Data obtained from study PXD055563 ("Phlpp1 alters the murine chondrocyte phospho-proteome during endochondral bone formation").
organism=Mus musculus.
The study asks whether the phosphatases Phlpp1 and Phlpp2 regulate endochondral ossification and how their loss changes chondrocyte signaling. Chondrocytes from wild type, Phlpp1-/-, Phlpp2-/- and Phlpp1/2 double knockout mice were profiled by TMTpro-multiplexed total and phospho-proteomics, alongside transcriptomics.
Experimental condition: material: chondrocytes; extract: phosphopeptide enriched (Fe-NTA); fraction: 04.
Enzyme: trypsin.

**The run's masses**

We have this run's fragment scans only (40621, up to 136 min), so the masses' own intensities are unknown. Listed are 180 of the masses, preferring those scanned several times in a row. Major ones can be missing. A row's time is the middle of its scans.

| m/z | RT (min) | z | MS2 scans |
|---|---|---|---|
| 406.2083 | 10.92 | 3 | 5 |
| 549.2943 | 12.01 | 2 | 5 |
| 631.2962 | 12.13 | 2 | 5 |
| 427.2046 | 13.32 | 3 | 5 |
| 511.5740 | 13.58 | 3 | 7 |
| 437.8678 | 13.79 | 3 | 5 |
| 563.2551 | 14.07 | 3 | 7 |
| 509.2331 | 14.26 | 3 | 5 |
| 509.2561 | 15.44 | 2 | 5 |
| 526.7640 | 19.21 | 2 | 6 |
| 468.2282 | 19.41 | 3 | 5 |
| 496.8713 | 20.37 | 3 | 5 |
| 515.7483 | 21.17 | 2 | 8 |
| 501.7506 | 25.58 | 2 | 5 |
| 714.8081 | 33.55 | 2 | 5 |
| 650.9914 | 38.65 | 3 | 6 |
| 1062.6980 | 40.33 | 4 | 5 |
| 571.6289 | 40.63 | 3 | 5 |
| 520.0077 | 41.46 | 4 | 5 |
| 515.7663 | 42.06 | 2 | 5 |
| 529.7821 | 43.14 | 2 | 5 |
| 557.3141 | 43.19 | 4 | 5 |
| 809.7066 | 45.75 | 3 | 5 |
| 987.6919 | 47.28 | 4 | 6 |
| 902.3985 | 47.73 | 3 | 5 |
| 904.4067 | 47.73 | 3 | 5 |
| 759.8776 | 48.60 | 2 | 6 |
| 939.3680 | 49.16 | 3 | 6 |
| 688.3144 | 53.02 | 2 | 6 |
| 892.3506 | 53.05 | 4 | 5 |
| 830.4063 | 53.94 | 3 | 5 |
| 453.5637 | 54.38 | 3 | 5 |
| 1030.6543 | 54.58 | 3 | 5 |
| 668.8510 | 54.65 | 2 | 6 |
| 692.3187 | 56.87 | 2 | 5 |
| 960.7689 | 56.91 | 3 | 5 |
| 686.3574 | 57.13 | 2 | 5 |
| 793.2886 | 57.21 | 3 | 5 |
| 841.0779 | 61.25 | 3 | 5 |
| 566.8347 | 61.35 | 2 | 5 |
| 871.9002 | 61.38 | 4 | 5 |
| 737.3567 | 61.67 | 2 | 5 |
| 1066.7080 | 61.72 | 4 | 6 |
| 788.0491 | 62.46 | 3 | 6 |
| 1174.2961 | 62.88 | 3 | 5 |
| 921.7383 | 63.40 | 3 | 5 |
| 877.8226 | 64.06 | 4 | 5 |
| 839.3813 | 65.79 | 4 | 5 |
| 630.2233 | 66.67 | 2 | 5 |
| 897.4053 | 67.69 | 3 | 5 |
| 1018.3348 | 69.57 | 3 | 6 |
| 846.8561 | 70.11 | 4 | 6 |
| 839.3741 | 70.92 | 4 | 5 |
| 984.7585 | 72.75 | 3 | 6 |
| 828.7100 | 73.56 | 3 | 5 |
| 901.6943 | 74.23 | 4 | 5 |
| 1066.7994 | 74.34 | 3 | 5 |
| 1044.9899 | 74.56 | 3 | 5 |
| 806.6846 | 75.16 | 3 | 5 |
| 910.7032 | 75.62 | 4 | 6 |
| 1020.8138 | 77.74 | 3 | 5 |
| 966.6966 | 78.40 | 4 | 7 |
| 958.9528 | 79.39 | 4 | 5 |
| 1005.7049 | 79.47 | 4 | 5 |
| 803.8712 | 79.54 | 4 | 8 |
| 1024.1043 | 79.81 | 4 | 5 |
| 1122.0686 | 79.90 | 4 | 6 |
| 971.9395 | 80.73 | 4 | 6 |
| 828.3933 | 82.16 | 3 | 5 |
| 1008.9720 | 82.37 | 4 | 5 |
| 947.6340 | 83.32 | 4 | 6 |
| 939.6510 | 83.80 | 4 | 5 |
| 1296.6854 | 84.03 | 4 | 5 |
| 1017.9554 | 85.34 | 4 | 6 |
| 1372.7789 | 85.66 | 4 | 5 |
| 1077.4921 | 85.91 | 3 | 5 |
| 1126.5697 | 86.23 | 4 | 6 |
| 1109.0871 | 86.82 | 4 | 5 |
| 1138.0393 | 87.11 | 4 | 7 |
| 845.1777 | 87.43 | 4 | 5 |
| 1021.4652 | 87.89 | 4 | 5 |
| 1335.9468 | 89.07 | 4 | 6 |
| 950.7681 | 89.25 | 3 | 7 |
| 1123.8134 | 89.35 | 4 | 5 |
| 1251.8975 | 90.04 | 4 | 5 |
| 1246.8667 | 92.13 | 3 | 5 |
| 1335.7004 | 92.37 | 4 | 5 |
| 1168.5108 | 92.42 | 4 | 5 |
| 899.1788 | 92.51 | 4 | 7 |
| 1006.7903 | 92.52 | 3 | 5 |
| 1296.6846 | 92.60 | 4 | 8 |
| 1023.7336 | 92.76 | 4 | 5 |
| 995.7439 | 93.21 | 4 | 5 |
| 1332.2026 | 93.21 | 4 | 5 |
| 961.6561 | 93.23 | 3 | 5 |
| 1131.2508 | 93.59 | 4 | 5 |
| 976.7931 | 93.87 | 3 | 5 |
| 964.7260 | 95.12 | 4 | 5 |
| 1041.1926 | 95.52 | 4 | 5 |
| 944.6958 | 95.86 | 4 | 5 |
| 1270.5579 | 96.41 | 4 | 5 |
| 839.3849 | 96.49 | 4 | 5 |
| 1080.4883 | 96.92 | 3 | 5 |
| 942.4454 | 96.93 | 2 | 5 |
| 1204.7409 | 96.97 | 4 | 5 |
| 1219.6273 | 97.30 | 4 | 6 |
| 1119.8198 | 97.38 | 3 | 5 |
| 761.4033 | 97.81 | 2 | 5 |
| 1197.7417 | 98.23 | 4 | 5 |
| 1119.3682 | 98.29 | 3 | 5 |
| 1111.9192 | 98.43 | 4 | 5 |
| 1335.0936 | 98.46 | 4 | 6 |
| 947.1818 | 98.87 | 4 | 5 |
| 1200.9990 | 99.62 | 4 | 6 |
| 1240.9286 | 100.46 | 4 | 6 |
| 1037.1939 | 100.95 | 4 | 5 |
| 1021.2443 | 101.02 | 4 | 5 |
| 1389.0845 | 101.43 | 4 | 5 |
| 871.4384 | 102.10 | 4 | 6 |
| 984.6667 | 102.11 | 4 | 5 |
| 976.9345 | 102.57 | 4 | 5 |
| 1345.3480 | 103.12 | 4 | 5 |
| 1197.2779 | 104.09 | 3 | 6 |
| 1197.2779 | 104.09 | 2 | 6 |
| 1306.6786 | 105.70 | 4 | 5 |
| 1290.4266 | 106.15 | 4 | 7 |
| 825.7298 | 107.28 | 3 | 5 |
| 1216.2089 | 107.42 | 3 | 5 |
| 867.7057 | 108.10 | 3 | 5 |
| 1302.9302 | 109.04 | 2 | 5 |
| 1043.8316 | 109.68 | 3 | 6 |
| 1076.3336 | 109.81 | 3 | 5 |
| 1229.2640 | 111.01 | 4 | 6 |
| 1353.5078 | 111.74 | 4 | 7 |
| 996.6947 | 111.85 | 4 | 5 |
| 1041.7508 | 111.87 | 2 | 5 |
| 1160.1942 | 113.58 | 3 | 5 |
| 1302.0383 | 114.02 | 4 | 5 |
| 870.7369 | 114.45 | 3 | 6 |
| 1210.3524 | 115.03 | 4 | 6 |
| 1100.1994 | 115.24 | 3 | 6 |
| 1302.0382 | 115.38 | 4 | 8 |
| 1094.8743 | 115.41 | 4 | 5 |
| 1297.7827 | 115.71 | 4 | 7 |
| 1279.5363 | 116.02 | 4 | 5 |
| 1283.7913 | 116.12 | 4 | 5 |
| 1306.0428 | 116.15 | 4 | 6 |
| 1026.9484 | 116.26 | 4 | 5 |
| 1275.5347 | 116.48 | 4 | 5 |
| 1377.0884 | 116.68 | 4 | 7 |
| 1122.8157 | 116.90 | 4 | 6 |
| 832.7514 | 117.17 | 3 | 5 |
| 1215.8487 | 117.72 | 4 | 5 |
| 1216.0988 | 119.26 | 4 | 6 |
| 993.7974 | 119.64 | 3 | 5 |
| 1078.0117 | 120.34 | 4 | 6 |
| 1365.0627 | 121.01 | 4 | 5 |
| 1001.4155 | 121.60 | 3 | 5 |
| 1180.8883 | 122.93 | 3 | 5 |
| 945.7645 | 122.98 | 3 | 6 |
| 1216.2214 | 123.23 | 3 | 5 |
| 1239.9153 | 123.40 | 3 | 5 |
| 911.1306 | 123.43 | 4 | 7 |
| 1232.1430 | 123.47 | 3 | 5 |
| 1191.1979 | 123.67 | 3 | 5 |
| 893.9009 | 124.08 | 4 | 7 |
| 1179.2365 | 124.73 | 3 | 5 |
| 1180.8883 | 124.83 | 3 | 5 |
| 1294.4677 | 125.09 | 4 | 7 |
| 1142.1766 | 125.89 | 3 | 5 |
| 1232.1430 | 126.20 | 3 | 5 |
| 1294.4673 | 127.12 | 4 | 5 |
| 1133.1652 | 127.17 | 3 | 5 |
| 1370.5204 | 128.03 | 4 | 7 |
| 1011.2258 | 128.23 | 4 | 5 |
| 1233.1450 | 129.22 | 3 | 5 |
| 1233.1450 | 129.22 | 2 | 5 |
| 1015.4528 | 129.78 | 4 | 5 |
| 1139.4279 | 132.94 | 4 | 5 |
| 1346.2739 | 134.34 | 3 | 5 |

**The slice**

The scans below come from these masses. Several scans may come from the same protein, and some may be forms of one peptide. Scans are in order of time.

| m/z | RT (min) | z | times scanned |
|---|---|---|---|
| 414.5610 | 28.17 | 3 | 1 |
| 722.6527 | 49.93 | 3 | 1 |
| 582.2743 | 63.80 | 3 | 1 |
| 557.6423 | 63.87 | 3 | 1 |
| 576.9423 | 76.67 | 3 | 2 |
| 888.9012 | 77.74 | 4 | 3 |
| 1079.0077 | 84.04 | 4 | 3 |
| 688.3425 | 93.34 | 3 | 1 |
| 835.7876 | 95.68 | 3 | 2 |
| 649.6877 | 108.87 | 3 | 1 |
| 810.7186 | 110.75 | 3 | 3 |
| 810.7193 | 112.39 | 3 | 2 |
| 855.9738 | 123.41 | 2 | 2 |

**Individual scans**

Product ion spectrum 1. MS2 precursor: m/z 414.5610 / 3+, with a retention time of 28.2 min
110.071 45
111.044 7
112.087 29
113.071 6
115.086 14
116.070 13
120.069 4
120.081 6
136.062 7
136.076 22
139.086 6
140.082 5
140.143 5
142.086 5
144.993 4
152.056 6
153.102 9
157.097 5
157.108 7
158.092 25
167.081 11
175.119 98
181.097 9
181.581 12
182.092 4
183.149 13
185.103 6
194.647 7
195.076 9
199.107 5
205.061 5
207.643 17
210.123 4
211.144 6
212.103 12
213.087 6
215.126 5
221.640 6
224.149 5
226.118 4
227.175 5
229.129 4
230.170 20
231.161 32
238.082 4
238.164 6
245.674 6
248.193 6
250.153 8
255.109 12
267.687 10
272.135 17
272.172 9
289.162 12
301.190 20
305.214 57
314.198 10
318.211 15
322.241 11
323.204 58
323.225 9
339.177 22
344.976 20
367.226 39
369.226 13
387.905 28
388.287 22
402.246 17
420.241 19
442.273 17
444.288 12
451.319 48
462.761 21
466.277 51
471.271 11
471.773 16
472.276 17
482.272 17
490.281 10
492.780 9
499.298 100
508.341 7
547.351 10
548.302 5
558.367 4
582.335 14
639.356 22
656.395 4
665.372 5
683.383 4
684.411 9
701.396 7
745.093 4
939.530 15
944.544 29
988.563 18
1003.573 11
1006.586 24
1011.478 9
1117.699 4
Labelled peaks:
175.119: y1 +R
289.162: y2 +N
402.246: y3 +L
499.298: y4 +P
250.153: y4++
231.161: b1++ +(+304.21)-R
157.108: y1-H2O
158.092: y1-NH3
272.135: y2-NH3
482.272: y4-NH3
582.335: y5-H3PO4
683.383: y6-H3PO4
323.204: b3-H3PO4++
112.087: imm R-NH3
305.214: cleaved tag
Suggested sequence: (+304.21)-RTT(+79.97)PLNR
Confidence in the match: 85%
Next best: nothing close

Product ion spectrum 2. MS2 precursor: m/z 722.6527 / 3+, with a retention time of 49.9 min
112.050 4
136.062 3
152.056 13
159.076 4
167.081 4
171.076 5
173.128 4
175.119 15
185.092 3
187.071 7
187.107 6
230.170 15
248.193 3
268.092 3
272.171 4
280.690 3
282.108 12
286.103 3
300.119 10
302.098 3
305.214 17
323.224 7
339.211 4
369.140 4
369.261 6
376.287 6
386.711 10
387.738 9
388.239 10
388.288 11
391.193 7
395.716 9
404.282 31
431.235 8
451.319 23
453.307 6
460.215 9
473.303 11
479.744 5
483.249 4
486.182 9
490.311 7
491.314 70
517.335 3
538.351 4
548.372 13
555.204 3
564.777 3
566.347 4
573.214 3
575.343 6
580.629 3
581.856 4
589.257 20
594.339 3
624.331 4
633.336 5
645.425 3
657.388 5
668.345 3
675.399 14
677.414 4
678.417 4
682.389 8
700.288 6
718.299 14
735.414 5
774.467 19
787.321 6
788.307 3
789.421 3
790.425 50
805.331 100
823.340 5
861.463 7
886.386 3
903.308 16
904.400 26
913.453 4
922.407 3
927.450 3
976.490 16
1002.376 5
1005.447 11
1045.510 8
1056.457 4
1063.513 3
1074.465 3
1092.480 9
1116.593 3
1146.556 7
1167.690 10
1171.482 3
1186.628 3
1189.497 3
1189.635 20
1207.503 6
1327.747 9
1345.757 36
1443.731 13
Labelled peaks:
175.119: y1 +R
391.193: y3 +SE
903.308: y7
1002.376: y8 +V
404.282: b1 +(+304.21)-V
491.314: b2 +S
675.399: b4 +PS
790.425: b5 +D
861.463: b6 +A
976.490: b7 +D
1063.513: b8 +S
460.215: y4-H3PO4
589.257: y5-H3PO4
718.299: y6-H3PO4
805.331: y7-H3PO4
904.400: y8-H3PO4
1005.447: y9-H3PO4
1092.480: y10-H3PO4
1207.503: y11-H3PO4
473.303: b2-H2O
657.388: b4-H2O
1045.510: b8-H2O
1146.556: b9-H2O
376.287: a1
159.076: internal DA-CO
167.081: internal SP-H2O
185.092: internal SP
187.071: internal DA
187.107: internal VS
282.108: internal PSD-H2O
300.119: internal PSD
302.098: internal DAD
486.182: internal PSDAD
573.214: internal PSDADS
305.214: cleaved tag
Suggested sequence: (+304.21)-VSPSDADSTVSEES(+79.97)SER
Confidence in the match: 95%
Next best: nothing close

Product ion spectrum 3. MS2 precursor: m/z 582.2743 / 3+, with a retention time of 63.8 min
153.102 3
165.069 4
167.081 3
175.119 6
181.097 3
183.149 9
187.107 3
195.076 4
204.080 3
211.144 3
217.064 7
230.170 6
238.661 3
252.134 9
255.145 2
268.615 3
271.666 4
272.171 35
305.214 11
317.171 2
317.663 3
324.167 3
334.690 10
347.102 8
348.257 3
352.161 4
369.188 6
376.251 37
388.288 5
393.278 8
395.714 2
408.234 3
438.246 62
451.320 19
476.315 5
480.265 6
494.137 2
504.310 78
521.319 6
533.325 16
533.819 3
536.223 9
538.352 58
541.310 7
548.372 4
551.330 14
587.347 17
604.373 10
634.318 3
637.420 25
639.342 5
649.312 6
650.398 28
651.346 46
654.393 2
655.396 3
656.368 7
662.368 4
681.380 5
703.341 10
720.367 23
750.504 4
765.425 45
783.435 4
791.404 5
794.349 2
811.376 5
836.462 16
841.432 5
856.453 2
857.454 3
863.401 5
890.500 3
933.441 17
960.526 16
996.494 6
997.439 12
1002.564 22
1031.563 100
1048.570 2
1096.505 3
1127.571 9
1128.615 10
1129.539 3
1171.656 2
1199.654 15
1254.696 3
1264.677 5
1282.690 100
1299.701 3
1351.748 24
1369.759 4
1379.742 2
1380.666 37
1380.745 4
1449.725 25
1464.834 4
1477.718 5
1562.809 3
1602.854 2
Labelled peaks:
175.119: y1 +R
272.171: y2 +P
536.223: y4 +PS(+79.97)
268.615: y4++
649.312: y5 +L
863.401: y7 +DV
376.251: b1 +(+304.21)-A
504.310: b2 +Q
651.346: b3 +M(+15.99)
811.376: b4 +C(+57.02)
997.439: b6 +AD
1096.505: b7 +V
255.145: y2-NH3
438.246: y4-H3PO4
551.330: y5-H3PO4
650.398: y6-H3PO4
765.425: y7-H3PO4
836.462: y8-H3PO4
996.494: y9-H3PO4
587.347: b3-CH4SO
634.318: b3-NH3
794.349: b4-NH3
933.441: b6-CH4SO
348.257: a1
476.315: a2
347.102: internal C(+57.02)AD
494.137: internal M(+15.99)C(+57.02)AD
305.214: cleaved tag
Suggested sequence: (+304.21)-AQM(+15.99)C(+57.02)ADVLPS(+79.97)PR
Confidence in the match: 99%
Next best: nothing close

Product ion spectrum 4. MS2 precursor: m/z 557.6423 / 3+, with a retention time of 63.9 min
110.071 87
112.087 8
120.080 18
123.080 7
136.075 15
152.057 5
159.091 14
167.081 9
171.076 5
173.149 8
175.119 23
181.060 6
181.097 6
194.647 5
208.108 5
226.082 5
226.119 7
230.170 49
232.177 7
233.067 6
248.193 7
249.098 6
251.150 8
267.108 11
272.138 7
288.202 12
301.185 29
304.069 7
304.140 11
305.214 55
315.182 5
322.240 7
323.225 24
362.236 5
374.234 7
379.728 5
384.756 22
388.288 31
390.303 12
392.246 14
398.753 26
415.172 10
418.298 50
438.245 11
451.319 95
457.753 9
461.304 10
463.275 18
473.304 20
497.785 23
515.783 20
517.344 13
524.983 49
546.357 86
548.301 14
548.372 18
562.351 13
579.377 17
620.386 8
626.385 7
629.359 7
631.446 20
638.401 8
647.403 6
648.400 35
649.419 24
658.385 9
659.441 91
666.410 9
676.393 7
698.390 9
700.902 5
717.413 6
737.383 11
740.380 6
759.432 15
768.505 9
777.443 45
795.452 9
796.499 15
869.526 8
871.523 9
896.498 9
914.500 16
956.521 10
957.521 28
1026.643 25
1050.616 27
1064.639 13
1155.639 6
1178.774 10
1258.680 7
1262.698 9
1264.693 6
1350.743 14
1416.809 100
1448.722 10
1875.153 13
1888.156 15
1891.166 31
Labelled peaks:
451.319: y1 +K(+304.21)
579.377: y2 +Q
418.298: b1 +(+304.21)-L
546.357: b2 +Q
659.441: b3 +L
796.499: b4 +H
398.753: b4++
463.275: b5++ +E
562.351: y2-NH3
648.400: y3-H3PO4
777.443: y4-H3PO4
914.500: y5-H3PO4
457.753: y5-H3PO4++
1155.639: y7-H3PO4
497.785: b6-H3PO4++
390.303: a1
631.446: a3
768.505: a4
524.983: precursor-H3PO4+++
110.071: imm H
305.214: cleaved tag
Suggested sequence: (+304.21)-LQLHES(+79.97)QK(+304.21)
Confidence in the match: 99%
Next best: nothing close

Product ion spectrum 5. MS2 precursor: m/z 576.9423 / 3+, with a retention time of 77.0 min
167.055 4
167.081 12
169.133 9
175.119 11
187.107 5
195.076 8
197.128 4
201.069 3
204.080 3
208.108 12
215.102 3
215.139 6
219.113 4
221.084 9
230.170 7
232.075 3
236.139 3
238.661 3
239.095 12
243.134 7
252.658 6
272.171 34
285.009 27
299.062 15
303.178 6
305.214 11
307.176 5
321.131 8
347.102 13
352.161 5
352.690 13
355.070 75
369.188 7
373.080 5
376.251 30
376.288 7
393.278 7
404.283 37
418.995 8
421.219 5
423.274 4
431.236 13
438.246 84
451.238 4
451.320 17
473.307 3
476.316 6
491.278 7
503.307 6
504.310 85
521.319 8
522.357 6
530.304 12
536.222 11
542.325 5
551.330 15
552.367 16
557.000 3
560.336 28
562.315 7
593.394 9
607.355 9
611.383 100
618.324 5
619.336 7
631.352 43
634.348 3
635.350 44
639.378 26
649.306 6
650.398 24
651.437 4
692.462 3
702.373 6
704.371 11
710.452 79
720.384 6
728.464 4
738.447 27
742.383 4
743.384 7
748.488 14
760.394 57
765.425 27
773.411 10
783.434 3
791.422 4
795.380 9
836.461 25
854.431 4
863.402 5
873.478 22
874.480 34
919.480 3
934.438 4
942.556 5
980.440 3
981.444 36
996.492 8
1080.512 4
Compared with scan 3, the neutral mass is about 16.00 Da lighter. The peaks in common include that scan's b1, b2, y1, y2, y4, y5 and y7. Moved by the same mass: that scan's b3 to 635.350, b4 to 795.380, b6 to 981.444, b7 to 1080.512.
Labelled peaks:
175.119: y1 +R
272.171: y2 +P
536.222: y4 +PS(+79.97)
649.306: y5 +L
863.402: y7 +DV
934.438: y8 +A
376.251: b1 +(+304.21)-A
504.310: b2 +Q
635.350: b3 +M
795.380: b4 +C(+57.02)
981.444: b6 +AD
1080.512: b7 +V
438.246: y4-H3PO4
551.330: y5-H3PO4
650.398: y6-H3PO4
765.425: y7-H3PO4
836.461: y8-H3PO4
996.492: y9-H3PO4
618.324: b3-NH3
476.316: a2
607.355: a3
347.102: internal C(+57.02)AD
305.214: cleaved tag
Suggested sequence: (+304.21)-AQMC(+57.02)ADVLPS(+79.97)PR
Confidence in the match: 99%
Next best: nothing close

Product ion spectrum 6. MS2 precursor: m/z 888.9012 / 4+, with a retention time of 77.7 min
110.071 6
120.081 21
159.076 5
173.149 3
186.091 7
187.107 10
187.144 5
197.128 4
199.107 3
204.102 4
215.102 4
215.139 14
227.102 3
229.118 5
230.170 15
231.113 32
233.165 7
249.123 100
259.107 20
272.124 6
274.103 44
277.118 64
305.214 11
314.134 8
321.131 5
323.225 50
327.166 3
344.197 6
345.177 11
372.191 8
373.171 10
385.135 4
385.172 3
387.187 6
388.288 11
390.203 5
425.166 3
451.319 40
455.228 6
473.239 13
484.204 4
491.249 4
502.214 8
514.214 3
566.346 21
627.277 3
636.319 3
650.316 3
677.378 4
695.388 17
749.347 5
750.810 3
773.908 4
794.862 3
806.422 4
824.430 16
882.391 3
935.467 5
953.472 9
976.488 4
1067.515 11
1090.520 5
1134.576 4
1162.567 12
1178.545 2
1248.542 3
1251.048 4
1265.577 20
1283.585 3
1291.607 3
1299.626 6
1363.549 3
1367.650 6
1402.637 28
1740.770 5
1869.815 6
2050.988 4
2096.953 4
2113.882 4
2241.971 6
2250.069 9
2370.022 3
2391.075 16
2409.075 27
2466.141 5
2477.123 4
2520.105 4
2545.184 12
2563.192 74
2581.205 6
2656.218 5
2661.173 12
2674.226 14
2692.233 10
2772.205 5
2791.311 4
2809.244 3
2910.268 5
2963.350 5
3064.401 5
Labelled peaks:
451.319: y1 +K(+304.21)
566.346: y2 +D
695.388: y3 +E
824.430: y4 +E
953.472: y5 +E
1067.515: y6 +N
1363.549: y8 +S(+79.97)E
750.810: y9++ +H
677.378: y3-H2O
806.422: y4-H2O
935.467: y5-H2O
1178.545: y7-H2O
1265.577: y8-H3PO4
1402.637: y9-H3PO4
794.862: y10-H3PO4++
110.071: imm H
120.081: imm F
305.214: cleaved tag
Suggested sequence: (+304.21)-EFITGDVEPTDAESAWHS(+79.97)ENEEEDK(+304.21)
Confidence in the match: 90%
Next best: nothing close

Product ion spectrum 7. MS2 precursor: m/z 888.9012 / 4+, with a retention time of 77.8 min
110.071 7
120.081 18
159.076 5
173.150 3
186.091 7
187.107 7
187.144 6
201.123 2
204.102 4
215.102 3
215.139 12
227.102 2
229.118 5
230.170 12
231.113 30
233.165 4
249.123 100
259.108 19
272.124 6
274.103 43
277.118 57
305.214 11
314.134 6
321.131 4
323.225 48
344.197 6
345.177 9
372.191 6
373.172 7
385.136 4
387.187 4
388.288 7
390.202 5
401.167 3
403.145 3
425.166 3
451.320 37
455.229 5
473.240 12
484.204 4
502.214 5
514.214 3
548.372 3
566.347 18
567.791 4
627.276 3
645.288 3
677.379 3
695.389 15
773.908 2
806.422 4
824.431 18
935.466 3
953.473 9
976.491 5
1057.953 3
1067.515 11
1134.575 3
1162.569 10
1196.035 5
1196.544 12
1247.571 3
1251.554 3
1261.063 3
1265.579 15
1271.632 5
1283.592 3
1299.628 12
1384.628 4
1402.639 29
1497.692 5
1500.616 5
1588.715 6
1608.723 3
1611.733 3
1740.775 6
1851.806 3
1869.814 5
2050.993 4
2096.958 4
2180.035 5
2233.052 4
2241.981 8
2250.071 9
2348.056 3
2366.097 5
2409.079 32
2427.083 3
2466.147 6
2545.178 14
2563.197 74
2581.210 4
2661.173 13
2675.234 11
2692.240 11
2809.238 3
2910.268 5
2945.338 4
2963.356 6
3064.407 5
Same precursor as scan 6 and at about the same time. Shared peaks include scan 6's y1, y2, y3, y4, y5 and y6.
Labelled peaks:
451.320: y1 +K(+304.21)
566.347: y2 +D
695.389: y3 +E
824.431: y4 +E
953.473: y5 +E
1067.515: y6 +N
1500.616: y9 +HS(+79.97)E
677.379: y3-H2O
806.422: y4-H2O
935.466: y5-H2O
1265.579: y8-H3PO4
1402.639: y9-H3PO4
1588.715: y10-H3PO4
272.124: internal GDV
274.103: internal TGD
314.134: internal PTD
373.172: internal TGDV
387.187: internal ITGD
401.167: internal GDVE
403.145: internal DAES
514.214: internal PTDAE
110.071: imm H
120.081: imm F
305.214: cleaved tag
Suggested sequence: (+304.21)-EFITGDVEPTDAESAWHS(+79.97)ENEEEDK(+304.21)
Confidence in the match: 85%
Next best: (+304.21)-EFIT(+79.97)GDVEPTDAESAWHSENEEEDK(+304.21) (5%)
Too few site-determining ions to place the modification firmly.

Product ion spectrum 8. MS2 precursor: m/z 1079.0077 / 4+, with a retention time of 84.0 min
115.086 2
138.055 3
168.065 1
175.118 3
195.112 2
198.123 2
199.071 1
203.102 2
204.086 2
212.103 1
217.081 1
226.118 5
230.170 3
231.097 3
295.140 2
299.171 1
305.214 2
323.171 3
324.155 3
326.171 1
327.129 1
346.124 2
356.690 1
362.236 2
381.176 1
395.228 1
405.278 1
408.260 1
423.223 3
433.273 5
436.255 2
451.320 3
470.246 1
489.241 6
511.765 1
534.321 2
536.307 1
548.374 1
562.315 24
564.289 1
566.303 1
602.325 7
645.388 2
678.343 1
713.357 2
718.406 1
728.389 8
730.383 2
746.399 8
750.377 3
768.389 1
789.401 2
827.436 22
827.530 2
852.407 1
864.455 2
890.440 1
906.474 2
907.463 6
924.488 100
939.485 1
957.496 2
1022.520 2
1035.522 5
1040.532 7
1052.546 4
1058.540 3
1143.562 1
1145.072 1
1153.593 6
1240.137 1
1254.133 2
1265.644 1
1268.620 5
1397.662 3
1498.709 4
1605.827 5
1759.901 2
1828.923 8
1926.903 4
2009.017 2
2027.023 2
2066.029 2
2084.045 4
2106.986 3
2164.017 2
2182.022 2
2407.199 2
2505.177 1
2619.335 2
Labelled peaks:
175.118: y1 +R
489.241: y4 +GQE
602.325: y5 +L
730.383: y6 +Q
827.436: y7 +P
924.488: y8 +P
1052.546: y9 +Q
1153.593: y10 +T
1268.620: y11 +D
1397.662: y12 +E
1498.709: y13 +T
1145.072: y21++
362.236: b1 +(+304.21)-G
433.273: b2 +A
562.315: b3 +E
746.399: b5 +PS
957.496: b8 +PGG
1058.540: b9 +T
852.407: b14++
713.357: y6-NH3
356.690: y6-H2O++
906.474: y8-H2O
907.463: y8-NH3
1035.522: y9-NH3
728.389: b5-H2O
939.485: b8-H2O
1040.532: b9-H2O
1265.644: b11-H2O
1605.827: b14-H3PO4
1759.901: b16-H3PO4
1926.903: b17-H3PO4
2182.022: b20-H3PO4
2505.177: b23-H3PO4
405.278: a2
534.321: a3
718.406: a5
195.112: internal PP
198.123: internal PQ-CO
199.071: internal DT-H2O
203.102: internal TE-CO
212.103: internal PGG
217.081: internal DT
226.118: internal PQ
231.097: internal TE
299.171: internal QLG
323.171: internal PQP
324.155: internal PPE
326.171: internal PEV
346.124: internal TED
381.176: internal GPPE
423.223: internal PPEV
436.255: internal PPQL
536.307: internal PPEVI
305.214: cleaved tag
Suggested sequence: (+304.21)-GAEPSPGGTPQPS(+79.97)RPGS(+79.97)PTGPPEVITEDTQPPQLGQER
Confidence in the match: 50%
Next best: (+304.21)-GAEPSPGGT(+79.97)PQPSRPGS(+79.97)PTGPPEVITEDTQPPQLGQER (45%)
Too few site-determining ions to place the modification firmly.

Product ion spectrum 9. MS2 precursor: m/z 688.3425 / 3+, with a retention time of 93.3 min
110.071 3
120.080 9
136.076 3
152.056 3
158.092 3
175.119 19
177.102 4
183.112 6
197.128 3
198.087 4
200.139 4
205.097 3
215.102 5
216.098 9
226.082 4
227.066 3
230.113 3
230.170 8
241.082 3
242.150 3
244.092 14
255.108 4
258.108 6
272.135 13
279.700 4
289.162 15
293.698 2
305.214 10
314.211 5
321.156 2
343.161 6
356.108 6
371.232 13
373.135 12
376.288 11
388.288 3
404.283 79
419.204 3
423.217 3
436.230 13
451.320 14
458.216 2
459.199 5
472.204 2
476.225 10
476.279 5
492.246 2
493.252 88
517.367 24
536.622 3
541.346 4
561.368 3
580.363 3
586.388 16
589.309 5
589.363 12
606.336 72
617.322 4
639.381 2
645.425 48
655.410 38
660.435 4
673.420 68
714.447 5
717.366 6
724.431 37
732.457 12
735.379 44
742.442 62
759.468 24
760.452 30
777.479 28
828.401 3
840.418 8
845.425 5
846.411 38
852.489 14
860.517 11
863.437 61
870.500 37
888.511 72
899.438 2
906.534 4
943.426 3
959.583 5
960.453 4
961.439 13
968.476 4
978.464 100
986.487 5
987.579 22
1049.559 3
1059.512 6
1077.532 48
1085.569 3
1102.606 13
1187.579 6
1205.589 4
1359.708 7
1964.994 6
Labelled peaks:
175.119: y1 +R
289.162: y2 +N
436.230: y3 +F
493.252: y4 +G
606.336: y5 +I
735.379: y6 +E
863.437: y7 +Q
978.464: y8 +D
1077.532: y9 +V
1205.589: y10 +Q
404.283: b1 +(+304.21)-V
517.367: b2 +I
986.487: b6
158.092: y1-NH3
272.135: y2-NH3
419.204: y3-NH3
476.225: y4-NH3
589.309: y5-NH3
717.366: y6-H2O
845.425: y7-H2O
846.411: y7-NH3
423.217: y7-H2O++
960.453: y8-H2O
961.439: y8-NH3
1059.512: y9-H2O
1187.579: y10-H2O
586.388: b3-H3PO4
673.420: b4-H3PO4
760.452: b5-H3PO4
840.418: b5-H2O
888.511: b6-H3PO4
968.476: b6-H2O
987.579: b7-H3PO4
1102.606: b8-H3PO4
1359.708: b10-H3PO4
376.288: a1
177.102: internal GF-CO
198.087: internal SQ-H2O
205.097: internal GF
215.102: internal VD
216.098: internal SQ
230.113: internal QE-CO
244.092: internal DQ
258.108: internal QE
343.161: internal QVD
373.135: internal DQE
472.204: internal VDQE
120.080: imm F
305.214: cleaved tag
Suggested sequence: (+304.21)-VIS(+79.97)SSQVDQEIGFNR
Confidence in the match: 95%
Next best: nothing close

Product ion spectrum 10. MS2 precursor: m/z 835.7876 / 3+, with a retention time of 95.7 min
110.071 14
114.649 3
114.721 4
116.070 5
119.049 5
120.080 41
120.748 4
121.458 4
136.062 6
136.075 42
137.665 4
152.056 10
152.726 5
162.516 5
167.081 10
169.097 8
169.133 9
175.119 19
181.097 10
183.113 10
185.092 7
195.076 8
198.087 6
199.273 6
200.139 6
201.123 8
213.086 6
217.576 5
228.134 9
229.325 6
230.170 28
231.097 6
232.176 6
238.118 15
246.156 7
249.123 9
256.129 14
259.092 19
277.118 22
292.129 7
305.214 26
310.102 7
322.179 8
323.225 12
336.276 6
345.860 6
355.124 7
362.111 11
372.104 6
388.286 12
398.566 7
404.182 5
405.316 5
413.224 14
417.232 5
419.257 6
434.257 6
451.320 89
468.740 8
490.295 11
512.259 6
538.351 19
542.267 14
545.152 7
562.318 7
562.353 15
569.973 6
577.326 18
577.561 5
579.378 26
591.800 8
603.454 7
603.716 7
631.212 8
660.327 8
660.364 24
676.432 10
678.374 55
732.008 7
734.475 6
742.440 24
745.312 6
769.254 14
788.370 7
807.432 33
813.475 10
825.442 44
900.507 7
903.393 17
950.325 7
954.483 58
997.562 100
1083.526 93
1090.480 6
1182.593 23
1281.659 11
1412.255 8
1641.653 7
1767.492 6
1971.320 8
Labelled peaks:
451.320: y1 +K(+304.21)
579.378: y2 +Q
742.440: y3 +Y
813.475: y4 +A
900.507: y5 +S
997.562: y6 +P
419.257: b1 +(+304.21)-N
490.295: b2 +A
577.326: b3 +S
678.374: b4 +T
825.442: b5 +F
954.483: b6 +E
1083.526: b7 +E
1182.593: b8 +V
1281.659: b9 +V
562.353: y2-NH3
660.364: b4-H2O
807.432: b5-H2O
167.081: internal PS-H2O
185.092: internal PS
200.139: internal VQ-CO
228.134: internal VQ
231.097: internal EE-CO
238.118: internal PSA-H2O
249.123: internal TF
256.129: internal PSA
259.092: internal EE
277.118: internal FE
292.129: internal YQ
120.080: imm F
136.075: imm Y
305.214: cleaved tag
Suggested sequence: (+304.21)-NASTFEEVVQVPSAYQK(+304.21)
Confidence in the match: 99%
Next best: nothing close

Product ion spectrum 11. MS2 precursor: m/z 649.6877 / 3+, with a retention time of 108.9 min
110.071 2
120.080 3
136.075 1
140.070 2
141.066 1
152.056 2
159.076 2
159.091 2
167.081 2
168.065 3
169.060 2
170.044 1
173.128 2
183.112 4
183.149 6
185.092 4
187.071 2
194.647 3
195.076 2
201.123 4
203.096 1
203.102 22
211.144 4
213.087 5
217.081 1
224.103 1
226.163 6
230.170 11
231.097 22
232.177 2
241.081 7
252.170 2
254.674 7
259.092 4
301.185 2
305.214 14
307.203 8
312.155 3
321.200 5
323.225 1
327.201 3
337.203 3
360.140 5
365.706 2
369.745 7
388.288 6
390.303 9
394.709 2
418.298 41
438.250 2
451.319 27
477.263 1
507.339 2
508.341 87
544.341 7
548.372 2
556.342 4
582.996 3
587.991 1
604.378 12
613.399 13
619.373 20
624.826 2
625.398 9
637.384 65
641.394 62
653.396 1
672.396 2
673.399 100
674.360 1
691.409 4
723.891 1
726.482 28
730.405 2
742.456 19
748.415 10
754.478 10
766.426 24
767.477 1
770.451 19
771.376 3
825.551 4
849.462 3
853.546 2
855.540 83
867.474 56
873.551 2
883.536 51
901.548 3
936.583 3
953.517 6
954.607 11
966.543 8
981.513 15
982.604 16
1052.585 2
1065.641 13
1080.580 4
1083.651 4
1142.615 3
Labelled peaks:
451.319: y1 +K(+304.21)
226.163: y1++
508.341: y2 +G
254.674: y2++
637.384: y3 +E
766.426: y4 +E
867.474: y5 +T
966.543: y6 +V
418.298: b1 +(+304.21)-I
604.378: b2 +W
771.376: b3 +S(+79.97)
981.513: b5 +PL
1080.580: b6 +V
619.373: y3-H2O
748.415: y4-H2O
849.462: y5-H2O
673.399: b3-H3PO4
770.451: b4-H3PO4
883.536: b5-H3PO4
982.604: b6-H3PO4
1083.651: b7-H3PO4
390.303: a1
953.517: a5
1052.585: a6
159.076: internal EG-CO
169.060: internal EG-H2O
173.128: internal VT-CO
183.112: internal VT-H2O
183.149: internal PL-CO
187.071: internal EG
201.123: internal VT
203.102: internal TE-CO
211.144: internal PL
213.087: internal TE-H2O
231.097: internal TE
241.081: internal EE-H2O
259.092: internal EE
360.140: internal TEE
159.091: imm W
305.214: cleaved tag
Suggested sequence: (+304.21)-IWS(+79.97)PLVTEEGK(+304.21)
Confidence in the match: 99%
Next best: nothing close

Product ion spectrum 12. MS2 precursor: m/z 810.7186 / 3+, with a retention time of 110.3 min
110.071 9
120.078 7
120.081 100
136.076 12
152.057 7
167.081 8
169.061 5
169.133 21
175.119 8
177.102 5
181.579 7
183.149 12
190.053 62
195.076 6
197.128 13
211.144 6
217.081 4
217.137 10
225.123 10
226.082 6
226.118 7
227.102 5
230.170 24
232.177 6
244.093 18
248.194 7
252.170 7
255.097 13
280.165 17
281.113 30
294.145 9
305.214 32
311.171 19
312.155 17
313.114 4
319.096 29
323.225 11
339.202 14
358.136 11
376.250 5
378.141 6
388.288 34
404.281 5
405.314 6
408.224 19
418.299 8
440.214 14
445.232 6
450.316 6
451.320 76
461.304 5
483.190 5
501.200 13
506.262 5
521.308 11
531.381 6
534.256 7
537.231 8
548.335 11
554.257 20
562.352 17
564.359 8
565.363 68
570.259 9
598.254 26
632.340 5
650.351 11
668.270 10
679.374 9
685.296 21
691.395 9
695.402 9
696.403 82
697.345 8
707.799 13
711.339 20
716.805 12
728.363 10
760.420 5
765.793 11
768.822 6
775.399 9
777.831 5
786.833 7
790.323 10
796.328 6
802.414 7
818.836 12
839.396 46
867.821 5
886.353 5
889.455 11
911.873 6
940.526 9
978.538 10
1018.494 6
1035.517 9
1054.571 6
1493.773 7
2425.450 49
Labelled peaks:
451.320: y1 +K(+304.21)
565.363: y2 +N
696.403: y3 +M
940.526: y5 +ML
1054.571: y6 +N
1493.773: y10
190.053: b1 +(+42.01)-M(+15.99)
319.096: b2 +E
548.335: y2-NH3
679.374: y3-NH3
802.414: y11-H2O++
255.097: b2-CH4SO
501.200: b4-H3PO4
598.254: b5-H3PO4
711.339: b6-H3PO4
839.396: b7-H3PO4
1035.517: b9-H3PO4
311.171: internal PVN
339.202: internal PLQ
358.136: internal NEN
378.141: internal LS(+79.97)P
440.214: internal PVNE
554.257: internal PVNEN
685.296: internal PVNENM
305.214: cleaved tag
Suggested sequence: (+42.01)-M(+15.99)ELS(+79.97)PLQPVNENMLMNK(+304.21)
Confidence in the match: 99%
Next best: nothing close

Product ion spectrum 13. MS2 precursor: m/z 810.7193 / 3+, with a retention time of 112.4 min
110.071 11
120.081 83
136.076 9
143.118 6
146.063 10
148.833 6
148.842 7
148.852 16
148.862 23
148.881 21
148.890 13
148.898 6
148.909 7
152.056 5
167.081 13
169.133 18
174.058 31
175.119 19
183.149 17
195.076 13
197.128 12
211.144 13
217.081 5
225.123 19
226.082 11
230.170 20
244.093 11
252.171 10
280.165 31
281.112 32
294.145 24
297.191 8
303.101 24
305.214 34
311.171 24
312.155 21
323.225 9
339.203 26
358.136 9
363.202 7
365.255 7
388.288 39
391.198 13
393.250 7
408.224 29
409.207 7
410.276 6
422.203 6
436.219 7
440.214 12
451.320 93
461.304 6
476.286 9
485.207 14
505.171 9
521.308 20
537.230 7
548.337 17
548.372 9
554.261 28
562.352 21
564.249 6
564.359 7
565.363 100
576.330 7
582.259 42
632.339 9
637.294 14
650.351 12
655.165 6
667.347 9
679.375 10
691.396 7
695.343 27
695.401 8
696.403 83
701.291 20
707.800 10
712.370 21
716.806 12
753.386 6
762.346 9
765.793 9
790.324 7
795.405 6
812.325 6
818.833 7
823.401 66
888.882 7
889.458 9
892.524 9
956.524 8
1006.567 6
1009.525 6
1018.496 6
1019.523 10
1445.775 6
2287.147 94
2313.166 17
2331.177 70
Same precursor as scan 12, but 2 min later. A modification may sit on another residue here, which would move the fragments between the two sites. The peaks in common include that scan's y1, y2 and y3.
Labelled peaks:
451.320: y1 +K(+304.21)
565.363: y2 +N
696.403: y3 +M
956.524: y5 +M(+15.99)L
174.058: b1 +(+42.01)-M
303.101: b2 +E
548.337: y2-NH3
679.375: y3-NH3
892.524: y5-CH4SO
1006.567: y6-CH4SO
1445.775: y10-CH4SO
485.207: b4-H3PO4
582.259: b5-H3PO4
695.343: b6-H3PO4
823.401: b7-H3PO4
1019.523: b9-H3PO4
146.063: a1
311.171: internal PVN
339.203: internal PLQ
358.136: internal NEN
440.214: internal PVNE
505.171: internal NENM(+15.99)
701.291: internal PVNENM(+15.99)
305.214: cleaved tag
Suggested sequence: (+42.01)-MELS(+79.97)PLQPVNENM(+15.99)LMNK(+304.21)
Confidence in the match: 99%
Next best: nothing close

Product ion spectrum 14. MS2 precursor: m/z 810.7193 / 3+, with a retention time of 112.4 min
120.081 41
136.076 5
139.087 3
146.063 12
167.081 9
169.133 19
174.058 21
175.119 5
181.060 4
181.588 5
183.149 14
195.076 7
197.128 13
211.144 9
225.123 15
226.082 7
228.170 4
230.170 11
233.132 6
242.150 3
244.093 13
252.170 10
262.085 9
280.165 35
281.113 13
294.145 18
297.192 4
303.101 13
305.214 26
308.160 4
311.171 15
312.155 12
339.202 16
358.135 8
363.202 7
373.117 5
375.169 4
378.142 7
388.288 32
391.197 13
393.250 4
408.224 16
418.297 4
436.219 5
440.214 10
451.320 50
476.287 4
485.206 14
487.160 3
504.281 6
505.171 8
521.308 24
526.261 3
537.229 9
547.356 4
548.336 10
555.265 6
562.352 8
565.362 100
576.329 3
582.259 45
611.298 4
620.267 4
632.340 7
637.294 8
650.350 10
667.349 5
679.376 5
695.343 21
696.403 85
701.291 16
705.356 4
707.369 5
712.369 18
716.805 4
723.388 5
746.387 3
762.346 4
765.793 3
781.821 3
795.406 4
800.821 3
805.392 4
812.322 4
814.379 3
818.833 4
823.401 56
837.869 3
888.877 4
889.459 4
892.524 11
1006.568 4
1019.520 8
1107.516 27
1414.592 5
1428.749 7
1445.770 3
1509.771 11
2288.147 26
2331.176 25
The same precursor as scan 13 and at about the same time. Shared peaks include that scan's b1, b2, y1, y2 and y3.
Labelled peaks:
451.320: y1 +K(+304.21)
565.362: y2 +N
696.403: y3 +M
1509.771: y10
174.058: b1 +(+42.01)-M
303.101: b2 +E
548.336: y2-NH3
679.376: y3-NH3
892.524: y5-CH4SO
1006.568: y6-CH4SO
1445.770: y10-CH4SO
746.387: y10-H2O++
485.206: b4-H3PO4
582.259: b5-H3PO4
695.343: b6-H3PO4
823.401: b7-H3PO4
1019.520: b9-H3PO4
146.063: a1
311.171: internal PVN
339.202: internal PLQ
358.135: internal NEN
375.169: internal NM(+15.99)L
378.142: internal LS(+79.97)P
440.214: internal PVNE
505.171: internal NENM(+15.99)
701.291: internal PVNENM(+15.99)
305.214: cleaved tag
Suggested sequence: (+42.01)-MELS(+79.97)PLQPVNENM(+15.99)LMNK(+304.21)
Confidence in the match: 99%
Next best: nothing close

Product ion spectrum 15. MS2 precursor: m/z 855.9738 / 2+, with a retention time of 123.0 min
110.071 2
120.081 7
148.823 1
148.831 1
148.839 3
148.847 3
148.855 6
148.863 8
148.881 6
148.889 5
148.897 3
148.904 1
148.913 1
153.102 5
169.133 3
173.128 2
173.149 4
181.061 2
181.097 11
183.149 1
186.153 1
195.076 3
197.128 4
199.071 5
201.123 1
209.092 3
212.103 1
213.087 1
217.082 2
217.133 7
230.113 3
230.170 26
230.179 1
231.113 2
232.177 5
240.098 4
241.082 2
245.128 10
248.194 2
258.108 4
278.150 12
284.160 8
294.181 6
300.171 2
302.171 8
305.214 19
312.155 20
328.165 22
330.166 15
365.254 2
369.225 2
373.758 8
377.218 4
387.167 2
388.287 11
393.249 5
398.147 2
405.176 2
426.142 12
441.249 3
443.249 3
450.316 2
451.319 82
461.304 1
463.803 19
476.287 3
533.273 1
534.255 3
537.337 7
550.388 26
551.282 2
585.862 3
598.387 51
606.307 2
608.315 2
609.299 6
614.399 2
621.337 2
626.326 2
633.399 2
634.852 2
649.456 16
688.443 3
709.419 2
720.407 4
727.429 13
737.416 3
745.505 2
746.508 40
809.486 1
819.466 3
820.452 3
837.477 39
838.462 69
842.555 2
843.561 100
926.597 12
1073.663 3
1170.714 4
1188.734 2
Labelled peaks:
451.319: y1 +K(+304.21)
550.388: y2 +V
649.456: y3 +V
746.508: y4 +P
843.561: y5 +P
634.852: y8++ +PFT(+79.97)
217.082: b2 +(+42.01)-SS
330.166: b3 +I
443.249: b4 +L
926.597: y6-H3PO4
463.803: y6-H3PO4++
1073.663: y7-H3PO4
537.337: y7-H3PO4++
1170.714: y8-H3PO4
585.862: y8-H3PO4++
199.071: b2-H2O
312.155: b3-H2O
302.171: a3
169.133: internal PV-CO
173.128: internal SI-CO
197.128: internal PV
201.123: internal SI
217.133: internal PF-CO
245.128: internal PF
294.181: internal PPV
393.249: internal PPVV
426.142: internal PFT(+79.97)
120.081: imm F
305.214: cleaved tag
Suggested sequence: (+42.01)-SSILPFT(+79.97)PPVVK(+304.21)
Confidence in the match: 99%
Next best: nothing close

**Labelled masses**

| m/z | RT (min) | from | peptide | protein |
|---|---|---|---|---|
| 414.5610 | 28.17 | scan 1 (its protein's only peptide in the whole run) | (+304.21)-RTT(+79.97)PLNR | Xpo7 (rests on one peptide) |
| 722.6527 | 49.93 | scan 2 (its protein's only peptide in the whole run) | (+304.21)-VSPSDADSTVSEES(+79.97)SER | Kiaa1549 (rests on one peptide) |
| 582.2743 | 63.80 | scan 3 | (+304.21)-AQM(+15.99)C(+57.02)ADVLPS(+79.97)PR | Top2a |
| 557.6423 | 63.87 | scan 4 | (+304.21)-LQLHES(+79.97)QK(+304.21) | Cttn |
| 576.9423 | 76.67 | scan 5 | (+304.21)-AQMC(+57.02)ADVLPS(+79.97)PR | Top2a |
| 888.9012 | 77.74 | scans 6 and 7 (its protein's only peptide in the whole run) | (+304.21)-EFITGDVEPTDAESAWHS(+79.97)ENEEEDK(+304.21) | Nap1l4 (rests on one peptide) |
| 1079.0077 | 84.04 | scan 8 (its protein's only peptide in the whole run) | (+304.21)-GAEPSPGGTPQPS(+79.97)RPGS(+79.97)PTGPPEVITEDTQPPQLGQER (site uncertain) | Bcl7c (rests on one peptide) |
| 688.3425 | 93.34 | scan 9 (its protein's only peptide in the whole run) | (+304.21)-VIS(+79.97)SSQVDQEIGFNR | Pja2 (rests on one peptide) |
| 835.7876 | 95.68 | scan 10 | (+304.21)-NASTFEEVVQVPSAYQK(+304.21) | Cttn |
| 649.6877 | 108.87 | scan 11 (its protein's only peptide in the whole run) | (+304.21)-IWS(+79.97)PLVTEEGK(+304.21) | Pdlim1 (rests on one peptide) |
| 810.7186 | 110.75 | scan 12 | (+42.01)-M(+15.99)ELS(+79.97)PLQPVNENMLMNK(+304.21) | Top2a |
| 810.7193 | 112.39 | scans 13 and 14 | (+42.01)-MELS(+79.97)PLQPVNENM(+15.99)LMNK(+304.21) | Top2a |
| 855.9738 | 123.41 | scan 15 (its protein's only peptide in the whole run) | (+42.01)-SSILPFT(+79.97)PPVVK(+304.21) | Smad2 (rests on one peptide) |

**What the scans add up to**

- Scans 3, 5, 12, 13 and 14: 2 peptides of DNA topoisomerase 2-alpha (Top2a, Q01320). These scans cover residues 1-17 and 1202-1213 of its 1528 residues.
- Scans 4 and 10: 2 peptides of Src substrate cortactin (Cttn, Q60598). These scans cover residues 256-263 and 320-336 of its 546 residues.